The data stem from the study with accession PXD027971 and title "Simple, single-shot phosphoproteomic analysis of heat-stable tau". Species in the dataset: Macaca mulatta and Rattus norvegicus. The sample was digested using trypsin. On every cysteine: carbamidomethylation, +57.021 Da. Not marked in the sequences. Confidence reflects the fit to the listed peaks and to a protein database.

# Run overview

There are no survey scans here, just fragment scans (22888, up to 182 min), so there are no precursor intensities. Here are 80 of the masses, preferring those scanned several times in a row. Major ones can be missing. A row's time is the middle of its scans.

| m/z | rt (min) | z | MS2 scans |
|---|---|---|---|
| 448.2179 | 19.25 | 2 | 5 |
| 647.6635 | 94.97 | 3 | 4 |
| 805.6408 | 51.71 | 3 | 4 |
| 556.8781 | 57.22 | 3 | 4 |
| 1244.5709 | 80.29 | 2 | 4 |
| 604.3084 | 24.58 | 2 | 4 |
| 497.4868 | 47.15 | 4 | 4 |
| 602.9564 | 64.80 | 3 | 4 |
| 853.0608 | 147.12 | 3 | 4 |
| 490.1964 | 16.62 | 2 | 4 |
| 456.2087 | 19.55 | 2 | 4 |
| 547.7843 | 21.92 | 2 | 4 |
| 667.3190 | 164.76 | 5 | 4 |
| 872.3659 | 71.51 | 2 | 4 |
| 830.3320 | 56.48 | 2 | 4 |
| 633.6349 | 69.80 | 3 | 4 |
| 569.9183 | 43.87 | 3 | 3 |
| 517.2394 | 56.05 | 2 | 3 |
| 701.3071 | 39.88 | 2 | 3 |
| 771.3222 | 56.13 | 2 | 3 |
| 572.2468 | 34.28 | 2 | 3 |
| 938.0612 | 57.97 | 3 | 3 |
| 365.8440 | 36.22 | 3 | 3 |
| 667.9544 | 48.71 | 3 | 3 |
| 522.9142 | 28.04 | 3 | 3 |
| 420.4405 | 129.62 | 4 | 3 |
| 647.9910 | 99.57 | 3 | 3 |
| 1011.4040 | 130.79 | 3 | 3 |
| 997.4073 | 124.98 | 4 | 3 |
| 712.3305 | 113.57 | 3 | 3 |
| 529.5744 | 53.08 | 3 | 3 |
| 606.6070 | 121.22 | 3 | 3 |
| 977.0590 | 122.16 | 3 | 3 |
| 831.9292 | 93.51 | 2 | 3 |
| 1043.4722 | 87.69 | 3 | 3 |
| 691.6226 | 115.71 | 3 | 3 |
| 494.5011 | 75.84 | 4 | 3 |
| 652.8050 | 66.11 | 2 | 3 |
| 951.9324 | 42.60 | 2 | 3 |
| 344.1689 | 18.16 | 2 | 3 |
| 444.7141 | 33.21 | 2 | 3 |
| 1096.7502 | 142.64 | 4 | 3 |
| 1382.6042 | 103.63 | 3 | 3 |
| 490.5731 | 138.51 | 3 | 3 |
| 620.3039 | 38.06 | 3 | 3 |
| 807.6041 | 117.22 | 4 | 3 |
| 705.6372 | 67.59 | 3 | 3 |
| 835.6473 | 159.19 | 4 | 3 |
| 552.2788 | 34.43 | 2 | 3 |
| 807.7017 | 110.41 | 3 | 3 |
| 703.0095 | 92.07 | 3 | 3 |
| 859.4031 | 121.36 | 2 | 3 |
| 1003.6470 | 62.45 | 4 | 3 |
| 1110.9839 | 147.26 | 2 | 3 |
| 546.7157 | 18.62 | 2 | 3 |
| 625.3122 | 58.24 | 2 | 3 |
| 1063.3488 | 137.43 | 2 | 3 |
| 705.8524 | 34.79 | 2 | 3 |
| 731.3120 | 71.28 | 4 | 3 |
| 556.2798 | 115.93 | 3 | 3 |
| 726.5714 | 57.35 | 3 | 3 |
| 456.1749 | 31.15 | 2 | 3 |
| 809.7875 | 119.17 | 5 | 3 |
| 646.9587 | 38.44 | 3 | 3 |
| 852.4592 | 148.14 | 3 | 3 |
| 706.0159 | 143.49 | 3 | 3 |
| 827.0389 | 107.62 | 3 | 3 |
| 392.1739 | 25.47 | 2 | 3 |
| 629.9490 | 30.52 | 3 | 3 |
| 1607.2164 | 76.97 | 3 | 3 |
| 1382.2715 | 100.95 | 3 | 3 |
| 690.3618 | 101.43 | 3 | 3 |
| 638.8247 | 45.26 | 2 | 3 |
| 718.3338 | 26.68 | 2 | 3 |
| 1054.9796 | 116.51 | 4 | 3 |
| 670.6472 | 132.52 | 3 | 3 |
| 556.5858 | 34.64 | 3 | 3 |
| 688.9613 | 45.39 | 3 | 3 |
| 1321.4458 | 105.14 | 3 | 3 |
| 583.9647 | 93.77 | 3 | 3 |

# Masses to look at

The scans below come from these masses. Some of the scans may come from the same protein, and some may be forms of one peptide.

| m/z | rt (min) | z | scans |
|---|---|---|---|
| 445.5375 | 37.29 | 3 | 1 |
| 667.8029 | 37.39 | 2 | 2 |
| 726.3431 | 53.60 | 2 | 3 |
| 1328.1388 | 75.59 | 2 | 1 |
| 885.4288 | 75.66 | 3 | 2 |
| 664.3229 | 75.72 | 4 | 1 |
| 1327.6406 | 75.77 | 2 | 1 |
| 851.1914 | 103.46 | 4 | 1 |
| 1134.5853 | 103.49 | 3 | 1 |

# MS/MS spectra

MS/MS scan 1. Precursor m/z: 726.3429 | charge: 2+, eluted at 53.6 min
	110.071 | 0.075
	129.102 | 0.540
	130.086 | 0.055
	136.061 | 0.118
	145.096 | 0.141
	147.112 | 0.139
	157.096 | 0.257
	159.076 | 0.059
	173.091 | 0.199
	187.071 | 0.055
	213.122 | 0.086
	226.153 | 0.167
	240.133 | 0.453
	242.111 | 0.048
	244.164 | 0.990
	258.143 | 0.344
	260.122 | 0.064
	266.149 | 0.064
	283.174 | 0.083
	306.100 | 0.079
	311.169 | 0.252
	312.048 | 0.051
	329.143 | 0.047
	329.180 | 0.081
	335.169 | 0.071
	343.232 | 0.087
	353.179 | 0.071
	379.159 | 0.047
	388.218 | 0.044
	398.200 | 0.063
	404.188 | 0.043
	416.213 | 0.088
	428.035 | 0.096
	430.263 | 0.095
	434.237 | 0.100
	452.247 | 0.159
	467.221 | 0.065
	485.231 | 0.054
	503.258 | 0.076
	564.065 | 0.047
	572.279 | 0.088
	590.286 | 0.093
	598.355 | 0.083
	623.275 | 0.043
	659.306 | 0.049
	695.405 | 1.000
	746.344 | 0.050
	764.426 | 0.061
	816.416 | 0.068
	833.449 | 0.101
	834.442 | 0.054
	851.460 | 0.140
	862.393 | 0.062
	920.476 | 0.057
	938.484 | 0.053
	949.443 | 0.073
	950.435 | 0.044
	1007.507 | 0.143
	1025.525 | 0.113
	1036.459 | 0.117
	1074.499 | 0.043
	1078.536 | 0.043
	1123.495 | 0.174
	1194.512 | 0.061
Ions assigned: 147.112 is y1+ +K, 244.164 is y2+ +P, 343.232 is y3+ +V, 430.263 is y4+ +S, 598.355 is y6+ +PA, 695.405 is y7+ +P, 1036.459 is y10+ +SSS[+79.9663], 1123.495 is y11+ +S, 157.096 is b2+ +GV, 258.143 is b3+ +T, 329.180 is b4+ +A, 416.213 is b5+ +S, 130.086 is y1-NH3+, 226.153 is y2-H2O+, 764.426 is y8-H3PO4+, 851.460 is y9-H3PO4+, 938.484 is y10-H3PO4+, 1025.525 is y11-H3PO4+, 240.133 is b3-H2O+, 311.169 is b4-H2O+, 398.200 is b5-H2O+, 485.231 is b6-H2O+, 129.102 is a2+, 388.218 is a5+, 145.096 is int TA-CO, 159.076 is int AS, 173.091 is int TA, 242.111 is int TAS-H2O, 260.122 is int TAS, 266.149 is int PPA, 353.179 is int PPAS, 452.247 is int PPASV
Best hit: GVTASSSS[+79.9663]PPASVPK
P(correct): 95%

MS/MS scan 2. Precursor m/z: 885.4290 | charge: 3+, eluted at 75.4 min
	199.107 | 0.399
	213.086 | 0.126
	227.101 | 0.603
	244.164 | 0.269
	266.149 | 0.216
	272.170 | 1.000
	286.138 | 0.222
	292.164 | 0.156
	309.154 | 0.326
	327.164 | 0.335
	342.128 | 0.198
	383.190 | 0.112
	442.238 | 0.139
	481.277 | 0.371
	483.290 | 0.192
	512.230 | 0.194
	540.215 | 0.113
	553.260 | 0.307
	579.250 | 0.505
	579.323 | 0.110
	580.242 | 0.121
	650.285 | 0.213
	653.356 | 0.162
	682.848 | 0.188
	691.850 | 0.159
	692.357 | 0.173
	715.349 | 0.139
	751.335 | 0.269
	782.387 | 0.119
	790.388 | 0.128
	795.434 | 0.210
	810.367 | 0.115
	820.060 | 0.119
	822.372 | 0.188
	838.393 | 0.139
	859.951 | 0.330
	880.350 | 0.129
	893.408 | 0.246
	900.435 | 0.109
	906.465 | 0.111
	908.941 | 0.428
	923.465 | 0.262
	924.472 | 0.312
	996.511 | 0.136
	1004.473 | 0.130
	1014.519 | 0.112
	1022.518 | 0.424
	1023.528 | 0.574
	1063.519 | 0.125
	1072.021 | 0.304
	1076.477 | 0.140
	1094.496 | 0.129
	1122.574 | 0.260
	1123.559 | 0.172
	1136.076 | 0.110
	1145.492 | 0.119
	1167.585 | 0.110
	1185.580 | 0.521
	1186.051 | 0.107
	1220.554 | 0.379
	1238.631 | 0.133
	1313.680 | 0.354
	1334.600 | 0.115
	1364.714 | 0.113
Ions assigned: 244.164 is y2+ +PK, 579.250 is y5+ +PAS[+79.9663], 650.285 is y6+ +A, 751.335 is y7+ +T, 822.372 is y8+ +A, 893.408 is y9+ +A, 1220.554 is y12+ +PTE, 1334.600 is y13+ +N, 908.941 is y18++, 1072.021 is y21++ +PTQ, 286.138 is b3+ +GLD, 383.190 is b4+ +P, 512.230 is b5+ +E, 838.393 is b8+ +PTQ, 481.277 is y5-H3PO4+, 653.356 is y7-H3PO4+, 795.434 is y9-H3PO4+, 924.472 is y10-H3PO4+, 1364.714 is y14-H3PO4+, 859.951 is y18-H3PO4++, 900.435 is y18-NH3++, 1136.076 is y23-H3PO4++, 1076.477 is b11-NH3+, 199.107 is int PT, 213.086 is int DP, 227.101 is int PE, 309.154 is int PTQ-H2O, 327.164 is int PTQ, 342.128 is int DPE, 483.290 is int PGTVK, 553.260 is int PEPTQ
Best hit: GLDPEPTQPGTVKNPTEAATAPAS[+79.9663]PK
P(correct): 99%

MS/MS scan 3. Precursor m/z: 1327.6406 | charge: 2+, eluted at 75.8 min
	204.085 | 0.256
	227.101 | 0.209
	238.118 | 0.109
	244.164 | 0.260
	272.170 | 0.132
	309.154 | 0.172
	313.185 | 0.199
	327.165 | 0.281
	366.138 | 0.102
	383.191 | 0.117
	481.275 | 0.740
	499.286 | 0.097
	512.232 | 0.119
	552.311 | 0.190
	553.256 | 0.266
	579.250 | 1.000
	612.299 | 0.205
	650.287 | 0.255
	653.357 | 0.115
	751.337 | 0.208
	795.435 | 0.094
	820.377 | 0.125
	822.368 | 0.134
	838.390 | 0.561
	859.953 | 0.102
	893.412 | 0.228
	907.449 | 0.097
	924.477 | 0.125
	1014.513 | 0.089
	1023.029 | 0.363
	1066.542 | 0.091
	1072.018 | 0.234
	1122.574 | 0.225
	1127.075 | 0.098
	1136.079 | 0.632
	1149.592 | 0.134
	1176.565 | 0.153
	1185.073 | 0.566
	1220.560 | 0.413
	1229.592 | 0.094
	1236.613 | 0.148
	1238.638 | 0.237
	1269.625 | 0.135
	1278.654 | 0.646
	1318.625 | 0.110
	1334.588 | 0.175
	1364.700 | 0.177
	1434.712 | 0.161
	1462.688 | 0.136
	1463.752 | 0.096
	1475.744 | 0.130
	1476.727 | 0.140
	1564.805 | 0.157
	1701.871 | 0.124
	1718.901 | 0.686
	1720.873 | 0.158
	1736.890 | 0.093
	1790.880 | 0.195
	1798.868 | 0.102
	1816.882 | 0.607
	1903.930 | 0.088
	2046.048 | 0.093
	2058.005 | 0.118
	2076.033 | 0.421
The same neutral mass as scan 2, at another charge and at about the same time. Shared peaks include that scan's y5+, y6+, y7+, y8+, y9+, y12+, y13+ and y21++.
Ions assigned: 244.164 is y2+ +PK, 579.250 is y5+ +PAS[+79.9663], 650.287 is y6+ +A, 751.337 is y7+ +T, 822.368 is y8+ +A, 893.412 is y9+ +A, 1220.560 is y12+ +PTE, 1334.588 is y13+ +N, 1462.688 is y14+ +K, 1816.882 is y18+, 1072.018 is y21++ +PTQ, 1185.073 is y23++ +PE, 383.191 is b4+, 512.232 is b5+ +E, 838.390 is b8+ +PTQ, 1434.712 is b14+, 1903.930 is b19+, 2076.033 is b21+ +TA, 313.185 is y3-H3PO4+, 481.275 is y5-H3PO4+, 552.311 is y6-H3PO4+, 653.357 is y7-H3PO4+, 795.435 is y9-H3PO4+, 924.477 is y10-H3PO4+, 1236.613 is y13-H3PO4+, 1364.700 is y14-H3PO4+, 1564.805 is y16-H3PO4+, 1718.901 is y18-H3PO4+, 1798.868 is y18-H2O+, 859.953 is y18-H3PO4++, 1023.029 is y21-H3PO4++, 1136.079 is y23-H3PO4++, 1176.565 is y23-NH3++, 820.377 is b8-H2O+, 2058.005 is b21-H2O+, 1278.654 is precursor-H3PO4++, 1318.625 is precursor-H2O++, 227.101 is int PE, 309.154 is int PTQ-H2O, 327.165 is int PTQ, 553.256 is int PEPTQ
Best hit: GLDPEPTQPGTVKNPTEAATAPAS[+79.9663]PK
P(correct): 99%

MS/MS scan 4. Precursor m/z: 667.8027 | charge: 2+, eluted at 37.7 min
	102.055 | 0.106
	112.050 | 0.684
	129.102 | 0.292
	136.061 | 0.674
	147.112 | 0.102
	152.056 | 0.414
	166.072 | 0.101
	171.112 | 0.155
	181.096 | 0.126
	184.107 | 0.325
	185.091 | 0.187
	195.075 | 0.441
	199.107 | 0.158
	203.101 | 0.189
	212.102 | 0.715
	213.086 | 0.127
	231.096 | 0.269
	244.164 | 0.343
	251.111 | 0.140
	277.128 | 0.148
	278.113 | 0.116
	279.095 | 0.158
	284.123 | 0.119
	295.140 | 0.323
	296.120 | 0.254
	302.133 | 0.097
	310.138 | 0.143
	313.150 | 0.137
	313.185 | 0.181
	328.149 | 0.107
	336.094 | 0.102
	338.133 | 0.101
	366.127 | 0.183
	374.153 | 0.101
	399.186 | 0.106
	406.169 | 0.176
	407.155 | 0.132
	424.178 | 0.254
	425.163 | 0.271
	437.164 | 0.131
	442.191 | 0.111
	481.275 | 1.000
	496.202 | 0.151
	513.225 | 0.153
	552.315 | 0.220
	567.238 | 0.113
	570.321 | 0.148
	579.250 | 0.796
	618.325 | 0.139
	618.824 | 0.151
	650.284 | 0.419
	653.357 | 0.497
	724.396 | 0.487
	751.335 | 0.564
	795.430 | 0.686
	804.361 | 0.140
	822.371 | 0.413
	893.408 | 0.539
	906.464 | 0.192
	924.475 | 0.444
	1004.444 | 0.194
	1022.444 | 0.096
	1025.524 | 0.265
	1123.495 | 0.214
Compared with scan 2, this peptide measures about 1319.67 Da lighter. Recurring here: that scan's y2+, y5+, y6+, y7+, y8+ and y9+.
Ions assigned: 147.112 is y1+ +K, 244.164 is y2+ +P, 579.250 is y5+ +PAS[+79.9663], 650.284 is y6+ +A, 751.335 is y7+ +T, 822.371 is y8+ +A, 893.408 is y9+ +A, 1022.444 is y10+ +E, 1123.495 is y11+ +T, 212.102 is b2+ +NP, 313.150 is b3+ +T, 442.191 is b4+ +E, 513.225 is b5+ +A, 129.102 is y1-H2O+, 313.185 is y3-H3PO4+, 481.275 is y5-H3PO4+, 552.315 is y6-H3PO4+, 653.357 is y7-H3PO4+, 724.396 is y8-H3PO4+, 804.361 is y8-H2O+, 795.430 is y9-H3PO4+, 924.475 is y10-H3PO4+, 1004.444 is y10-H2O+, 1025.524 is y11-H3PO4+, 195.075 is b2-NH3+, 295.140 is b3-H2O+, 296.120 is b3-NH3+, 424.178 is b4-H2O+, 425.163 is b4-NH3+, 496.202 is b5-NH3+, 567.238 is b6-NH3+, 184.107 is a2+, 171.112 is int PT-CO, 181.096 is int PT-H2O, 199.107 is int PT, 203.101 is int TE-CO, 213.086 is int TE-H2O, 231.096 is int TE, 284.123 is int TEA-H2O, 302.133 is int TEA, 310.138 is int PTE-H2O, 328.149 is int PTE, 336.094 is int PAS[+79.9663], 399.186 is int PTEA, 102.055 is immonium E
Best hit: NPTEAATAPAS[+79.9663]PK
P(correct): 99%

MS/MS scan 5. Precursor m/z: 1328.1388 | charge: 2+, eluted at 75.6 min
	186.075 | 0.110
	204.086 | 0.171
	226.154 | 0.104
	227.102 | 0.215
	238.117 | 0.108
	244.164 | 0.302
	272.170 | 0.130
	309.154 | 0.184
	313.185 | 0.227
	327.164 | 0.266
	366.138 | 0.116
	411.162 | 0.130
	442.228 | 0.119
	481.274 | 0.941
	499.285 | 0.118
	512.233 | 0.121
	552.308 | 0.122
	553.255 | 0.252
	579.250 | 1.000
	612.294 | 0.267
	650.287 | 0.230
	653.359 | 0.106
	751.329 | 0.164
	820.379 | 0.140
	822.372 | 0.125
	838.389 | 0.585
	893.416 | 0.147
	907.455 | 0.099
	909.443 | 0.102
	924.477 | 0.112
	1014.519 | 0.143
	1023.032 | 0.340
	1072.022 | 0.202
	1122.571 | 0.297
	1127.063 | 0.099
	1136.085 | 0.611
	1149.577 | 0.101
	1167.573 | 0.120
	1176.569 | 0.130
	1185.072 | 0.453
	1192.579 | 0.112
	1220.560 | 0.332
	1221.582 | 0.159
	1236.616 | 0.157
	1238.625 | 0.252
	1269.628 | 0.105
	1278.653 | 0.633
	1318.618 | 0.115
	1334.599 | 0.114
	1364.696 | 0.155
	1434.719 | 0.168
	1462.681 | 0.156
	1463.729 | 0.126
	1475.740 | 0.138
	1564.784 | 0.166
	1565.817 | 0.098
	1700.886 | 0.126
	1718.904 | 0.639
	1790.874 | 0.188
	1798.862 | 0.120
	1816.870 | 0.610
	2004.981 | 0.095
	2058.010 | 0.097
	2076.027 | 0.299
Ions assigned: 244.164 is y2+ +PK, 411.162 is y3+ +S[+79.9663], 579.250 is y5+ +PA, 650.287 is y6+ +A, 751.329 is y7+ +T, 822.372 is y8+ +A, 893.416 is y9+ +A, 1220.560 is y12+ +PTE, 1334.599 is y13+ +N, 1462.681 is y14+ +K, 1816.870 is y18+, 1072.022 is y21++ +PTQ, 1185.072 is y23++ +PE, 512.233 is b5+, 838.389 is b8+ +PTQ, 1192.579 is b12+, 1434.719 is b14+ +KN, 2004.981 is b20+, 2076.027 is b21+ +A, 1122.571 is b23++ +PA, 226.154 is y2-H2O+, 313.185 is y3-H3PO4+, 481.274 is y5-H3PO4+, 552.308 is y6-H3PO4+, 653.359 is y7-H3PO4+, 924.477 is y10-H3PO4+, 1236.616 is y13-H3PO4+, 1364.696 is y14-H3PO4+, 1718.904 is y18-H3PO4+, 1798.862 is y18-H2O+, 1023.032 is y21-H3PO4++, 1136.085 is y23-H3PO4++, 1176.569 is y23-NH3++, 820.379 is b8-H2O+, 2058.010 is b21-H2O+, 1278.653 is precursor-H3PO4++, 1318.618 is precursor-H2O++, 227.102 is int PE, 309.154 is int PTQ-H2O, 327.164 is int PTQ, 553.255 is int PEPTQ
Best hit: GLDPEPTQPGTVKNPTEAATAPAS[+79.9663]PK with an M+1 precursor
P(correct): 99%

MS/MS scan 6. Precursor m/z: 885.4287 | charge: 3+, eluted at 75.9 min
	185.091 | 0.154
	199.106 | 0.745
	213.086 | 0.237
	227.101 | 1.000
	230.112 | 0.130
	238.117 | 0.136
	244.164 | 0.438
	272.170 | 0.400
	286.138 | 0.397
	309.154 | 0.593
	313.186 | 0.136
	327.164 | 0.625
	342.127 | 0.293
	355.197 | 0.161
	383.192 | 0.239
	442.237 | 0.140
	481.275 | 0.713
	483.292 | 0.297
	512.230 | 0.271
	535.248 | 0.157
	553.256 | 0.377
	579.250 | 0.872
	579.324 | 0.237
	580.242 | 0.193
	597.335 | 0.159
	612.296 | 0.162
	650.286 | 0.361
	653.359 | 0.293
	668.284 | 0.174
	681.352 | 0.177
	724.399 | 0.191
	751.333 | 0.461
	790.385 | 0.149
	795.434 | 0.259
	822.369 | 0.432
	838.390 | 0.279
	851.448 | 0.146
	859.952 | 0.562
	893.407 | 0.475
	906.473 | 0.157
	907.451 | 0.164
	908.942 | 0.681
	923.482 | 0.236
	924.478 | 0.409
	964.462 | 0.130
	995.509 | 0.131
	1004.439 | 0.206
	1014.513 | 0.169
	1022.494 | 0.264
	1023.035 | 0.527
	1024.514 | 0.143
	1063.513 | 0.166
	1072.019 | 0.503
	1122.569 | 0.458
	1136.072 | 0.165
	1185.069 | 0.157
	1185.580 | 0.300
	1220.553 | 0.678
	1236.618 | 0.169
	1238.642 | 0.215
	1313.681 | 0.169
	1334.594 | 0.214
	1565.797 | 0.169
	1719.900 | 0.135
Same precursor as scan 2. Recurring here: that scan's y6+, y7+, y8+, y9+, y12+, y13+, y18++ and y21++.
Ions assigned: 244.164 is y2+ +PK, 579.250 is y5+ +PAS[+79.9663], 650.286 is y6+ +A, 751.333 is y7+ +T, 822.369 is y8+ +A, 893.407 is y9+ +A, 1220.553 is y12+ +PTE, 1334.594 is y13+ +N, 908.942 is y18++, 1072.019 is y21++ +PTQ, 1185.069 is y23++ +PE, 790.385 is y23+++, 286.138 is b3+ +GLD, 383.192 is b4+ +P, 512.230 is b5+ +E, 838.390 is b8+ +PTQ, 313.186 is y3-H3PO4+, 481.275 is y5-H3PO4+, 653.359 is y7-H3PO4+, 724.399 is y8-H3PO4+, 795.434 is y9-H3PO4+, 924.478 is y10-H3PO4+, 1004.439 is y10-H2O+, 1236.618 is y13-H3PO4+, 859.952 is y18-H3PO4++, 964.462 is y19-NH3++, 1023.035 is y21-H3PO4++, 1063.513 is y21-NH3++, 1136.072 is y23-H3PO4++, 355.197 is a4+, 185.091 is int DP-CO, 199.106 is int PT, 213.086 is int DP, 227.101 is int PE, 230.112 is int TQ, 309.154 is int PTQ-H2O, 327.164 is int PTQ, 342.127 is int DPE, 483.292 is int PGTVK, 553.256 is int PEPTQ, 597.335 is int PGTVKN, 1185.580 is y23++ 13C
Best hit: GLDPEPTQPGTVKNPTEAATAPAS[+79.9663]PK
P(correct): 99%

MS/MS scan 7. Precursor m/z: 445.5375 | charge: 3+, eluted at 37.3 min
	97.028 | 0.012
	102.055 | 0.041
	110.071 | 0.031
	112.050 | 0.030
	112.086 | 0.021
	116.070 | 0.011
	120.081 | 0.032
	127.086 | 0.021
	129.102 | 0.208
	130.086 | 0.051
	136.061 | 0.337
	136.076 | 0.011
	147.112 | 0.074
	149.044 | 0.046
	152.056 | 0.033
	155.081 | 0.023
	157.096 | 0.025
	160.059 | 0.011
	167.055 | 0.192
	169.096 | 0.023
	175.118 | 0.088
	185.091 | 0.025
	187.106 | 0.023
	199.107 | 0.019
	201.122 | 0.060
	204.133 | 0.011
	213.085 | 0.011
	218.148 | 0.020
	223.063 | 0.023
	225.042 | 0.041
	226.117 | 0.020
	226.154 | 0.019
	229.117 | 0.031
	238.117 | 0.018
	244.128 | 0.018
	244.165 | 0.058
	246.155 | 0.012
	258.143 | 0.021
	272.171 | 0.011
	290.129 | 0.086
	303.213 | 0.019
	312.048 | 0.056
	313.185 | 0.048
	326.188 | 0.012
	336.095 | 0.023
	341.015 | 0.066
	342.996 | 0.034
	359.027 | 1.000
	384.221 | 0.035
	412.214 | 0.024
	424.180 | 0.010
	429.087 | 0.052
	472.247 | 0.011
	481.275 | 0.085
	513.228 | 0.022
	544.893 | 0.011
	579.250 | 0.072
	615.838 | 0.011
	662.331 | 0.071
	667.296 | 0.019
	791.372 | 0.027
The same neutral mass as scan 4, in a different charge state and at about the same time. The peaks in common include that scan's b5+, y1+, y2+ and y5+.
Ions assigned: 147.112 is y1+ +K, 244.165 is y2+ +P, 579.250 is y5+ +PAS[+79.9663], 290.129 is y5++, 513.228 is b5+, 129.102 is y1-H2O+, 130.086 is y1-NH3+, 226.154 is y2-H2O+, 313.185 is y3-H3PO4+, 157.096 is y3-H3PO4++, 384.221 is y4-H3PO4+, 481.275 is y5-H3PO4+, 424.180 is b4-H2O+, 667.296 is b7-H2O+, 102.055 is immonium E
Best hit: NPTEAATAPAS[+79.9663]PK
P(correct): 99%

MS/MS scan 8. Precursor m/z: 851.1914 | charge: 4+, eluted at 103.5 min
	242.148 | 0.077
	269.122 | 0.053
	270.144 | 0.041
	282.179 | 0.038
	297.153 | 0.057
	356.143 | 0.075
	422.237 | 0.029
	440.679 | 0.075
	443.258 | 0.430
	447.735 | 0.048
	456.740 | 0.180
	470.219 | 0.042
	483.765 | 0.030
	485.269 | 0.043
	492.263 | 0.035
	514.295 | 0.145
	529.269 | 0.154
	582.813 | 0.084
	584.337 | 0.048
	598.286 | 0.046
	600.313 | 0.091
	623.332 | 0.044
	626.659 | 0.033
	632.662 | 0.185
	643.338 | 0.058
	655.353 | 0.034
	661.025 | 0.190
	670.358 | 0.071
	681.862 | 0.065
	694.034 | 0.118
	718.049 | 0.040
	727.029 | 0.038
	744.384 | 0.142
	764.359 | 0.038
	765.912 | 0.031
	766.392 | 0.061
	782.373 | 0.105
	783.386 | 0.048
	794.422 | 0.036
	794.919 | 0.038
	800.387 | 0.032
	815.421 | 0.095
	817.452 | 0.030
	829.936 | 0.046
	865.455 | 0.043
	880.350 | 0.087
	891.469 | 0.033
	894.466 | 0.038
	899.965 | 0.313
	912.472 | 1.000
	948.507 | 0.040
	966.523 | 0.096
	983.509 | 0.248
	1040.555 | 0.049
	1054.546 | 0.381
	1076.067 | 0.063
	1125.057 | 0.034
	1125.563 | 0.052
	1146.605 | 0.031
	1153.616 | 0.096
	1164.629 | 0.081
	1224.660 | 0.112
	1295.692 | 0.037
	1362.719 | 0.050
Ions assigned: 443.258 is y4+, 514.295 is y5+ +A, 643.338 is y6+ +E, 744.384 is y7+ +T, 815.421 is y8+ +A, 912.472 is y9+ +P, 456.740 is y9++, 983.509 is y10+ +A, 492.263 is y10++, 1054.546 is y11+ +A, 1153.616 is y12+ +V, 1224.660 is y13+ +A, 1295.692 is y14+ +A, 584.337 is b6+, 966.523 is b10+, 483.765 is b10++, 1164.629 is b12+ +PT, 582.813 is b12++, 1362.719 is b14+ +PT, 681.862 is b14++, 765.912 is b16++ +PA, 794.422 is b17++ +G, 829.936 is b18++ +A, 865.455 is b19++ +A, 1125.057 is b24++, 894.466 is y9-H2O+, 447.735 is y9-H2O++, 948.507 is b10-H2O+, 1146.605 is b12-H2O+, 899.965 is b20-H3PO4++, 1040.555 is b23-H3PO4++, 1076.067 is b24-H3PO4++, 242.148 is int AAV, 270.144 is int PAT, 282.179 is int PLA, 297.153 is int APQ, 470.219 is int PATEA, 485.269 is int PATSK, 794.919 is b17++ 13C, 1125.563 is b24++ 13C
Best hit: VPATSKPSPTPTPTPAGAAS[+79.9663]PLAAVAAPATEAPQAK
P(correct): 99%

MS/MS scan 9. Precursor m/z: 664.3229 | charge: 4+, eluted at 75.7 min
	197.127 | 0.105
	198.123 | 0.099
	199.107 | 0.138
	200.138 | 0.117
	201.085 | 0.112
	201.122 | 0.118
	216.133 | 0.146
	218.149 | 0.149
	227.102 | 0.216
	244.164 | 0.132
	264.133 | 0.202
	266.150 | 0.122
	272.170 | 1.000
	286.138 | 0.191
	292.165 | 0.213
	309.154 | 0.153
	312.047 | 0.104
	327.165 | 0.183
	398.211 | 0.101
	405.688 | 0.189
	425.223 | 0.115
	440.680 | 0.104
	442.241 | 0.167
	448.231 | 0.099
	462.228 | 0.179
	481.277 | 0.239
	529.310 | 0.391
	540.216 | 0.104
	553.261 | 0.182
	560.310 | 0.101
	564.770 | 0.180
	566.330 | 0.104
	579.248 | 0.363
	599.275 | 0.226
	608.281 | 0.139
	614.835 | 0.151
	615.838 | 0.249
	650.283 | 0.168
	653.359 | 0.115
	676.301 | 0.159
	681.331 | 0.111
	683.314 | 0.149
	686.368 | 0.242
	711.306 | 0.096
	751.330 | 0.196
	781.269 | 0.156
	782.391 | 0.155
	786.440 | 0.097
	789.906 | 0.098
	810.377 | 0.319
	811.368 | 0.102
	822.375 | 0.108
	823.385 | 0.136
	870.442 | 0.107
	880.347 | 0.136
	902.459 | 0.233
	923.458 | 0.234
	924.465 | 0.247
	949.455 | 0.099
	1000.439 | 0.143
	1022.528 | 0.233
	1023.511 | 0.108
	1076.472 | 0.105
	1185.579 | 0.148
Same neutral mass as scan 6, at another charge and at about the same time. The peaks in common include that scan's b3+, y2+, y5+, y6+, y7+ and y8+.
Ions assigned: 244.164 is y2+ +PK, 579.248 is y5+ +PAS[+79.9663], 650.283 is y6+ +A, 751.330 is y7+ +T, 822.375 is y8+ +A, 1023.511 is y20++, 286.138 is b3+ +GLD, 481.277 is y5-H3PO4+, 653.359 is y7-H3PO4+, 924.465 is y10-H3PO4+, 823.385 is y16-NH3++, 1076.472 is b11-NH3+
Best hit: GLDPEPTQPGTVKNPTEAATAPAS[+79.9663]PK
P(correct): 90%

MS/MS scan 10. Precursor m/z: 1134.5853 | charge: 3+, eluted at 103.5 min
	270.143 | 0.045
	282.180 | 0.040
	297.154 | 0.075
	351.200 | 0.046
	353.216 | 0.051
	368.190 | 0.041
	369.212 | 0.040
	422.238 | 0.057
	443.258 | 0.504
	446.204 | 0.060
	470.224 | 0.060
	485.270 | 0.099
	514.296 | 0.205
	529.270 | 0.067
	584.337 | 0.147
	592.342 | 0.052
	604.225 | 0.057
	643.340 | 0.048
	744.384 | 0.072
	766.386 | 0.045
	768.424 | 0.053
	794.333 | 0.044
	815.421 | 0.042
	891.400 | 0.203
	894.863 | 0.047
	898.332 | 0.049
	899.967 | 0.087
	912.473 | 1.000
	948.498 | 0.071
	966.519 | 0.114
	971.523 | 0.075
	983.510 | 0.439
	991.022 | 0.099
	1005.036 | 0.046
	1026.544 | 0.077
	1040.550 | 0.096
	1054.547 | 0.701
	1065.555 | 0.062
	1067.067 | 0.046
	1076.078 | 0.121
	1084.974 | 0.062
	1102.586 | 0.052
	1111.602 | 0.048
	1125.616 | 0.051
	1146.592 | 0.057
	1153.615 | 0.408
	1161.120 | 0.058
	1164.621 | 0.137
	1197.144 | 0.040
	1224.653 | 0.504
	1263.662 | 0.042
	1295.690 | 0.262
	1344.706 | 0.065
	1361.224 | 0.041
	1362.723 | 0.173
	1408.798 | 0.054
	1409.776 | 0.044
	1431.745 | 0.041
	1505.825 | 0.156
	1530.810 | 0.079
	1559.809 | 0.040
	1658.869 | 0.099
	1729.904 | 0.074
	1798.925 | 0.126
Same neutral mass as scan 8, at another charge and at about the same time. The peaks in common include scan 8's y7+, y8+, y9+, y10+, y11+, y12+, y13+ and y14+.
Ions assigned: 443.258 is y4+, 514.296 is y5+ +A, 643.340 is y6+ +E, 744.384 is y7+ +T, 815.421 is y8+ +A, 912.473 is y9+ +P, 983.510 is y10+ +A, 1054.547 is y11+ +A, 1153.615 is y12+ +V, 1224.653 is y13+ +A, 1295.690 is y14+ +A, 1505.825 is y16+ +PL, 369.212 is b4+, 584.337 is b6+ +SK, 768.424 is b8+ +PS, 966.519 is b10+ +PT, 1164.621 is b12+ +PT, 1362.723 is b14+ +PT, 1530.810 is b16+ +PA, 1658.869 is b18+ +GA, 1729.904 is b19+ +A, 971.523 is y22-H3PO4++, 351.200 is b4-H2O+, 1344.706 is b14-H2O+, 1798.925 is b20-H3PO4+, 899.967 is b20-H3PO4++, 1005.036 is b22-H3PO4++, 1040.550 is b23-H3PO4++, 1076.078 is b24-H3PO4++, 1161.120 is b26-H3PO4++, 270.143 is int PAT, 282.180 is int PLA, 297.154 is int APQ, 353.216 is int PLAA, 368.190 is int APQA, 470.224 is int PATEA, 485.270 is int PATSK
Best hit: VPATSKPSPTPTPTPAGAAS[+79.9663]PLAAVAAPATEAPQAK
P(correct): 99%

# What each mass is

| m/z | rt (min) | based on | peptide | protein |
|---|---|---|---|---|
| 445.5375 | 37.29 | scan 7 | NPTEAATAPAS[+79.9663]PK | Ncam1 |
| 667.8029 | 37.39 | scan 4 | NPTEAATAPAS[+79.9663]PK | Ncam1 |
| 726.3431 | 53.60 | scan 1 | GVTASSSS[+79.9663]PPASVPK | Ncam1 |
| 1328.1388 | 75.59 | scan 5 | GLDPEPTQPGTVKNPTEAATAPAS[+79.9663]PK with an M+1 precursor | Ncam1 |
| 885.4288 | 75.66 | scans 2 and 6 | GLDPEPTQPGTVKNPTEAATAPAS[+79.9663]PK | Ncam1 |
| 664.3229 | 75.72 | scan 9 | GLDPEPTQPGTVKNPTEAATAPAS[+79.9663]PK | Ncam1 |
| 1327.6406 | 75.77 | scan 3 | GLDPEPTQPGTVKNPTEAATAPAS[+79.9663]PK | Ncam1 |
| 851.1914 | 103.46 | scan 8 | VPATSKPSPTPTPTPAGAAS[+79.9663]PLAAVAAPATEAPQAK | Ncam1 |
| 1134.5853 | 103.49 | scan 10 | VPATSKPSPTPTPTPAGAAS[+79.9663]PLAAVAAPATEAPQAK | Ncam1 |

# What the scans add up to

- Scans 1, 2, 3, 4, 5, 6, 7, 8, 9 and 10: 4 peptides of Neural cell adhesion molecule 1 (Ncam1, A0A8I6ACD2, Rattus norvegicus). These scans cover residues 880-894, 940-975 and 983-1008 of its 1119 residues.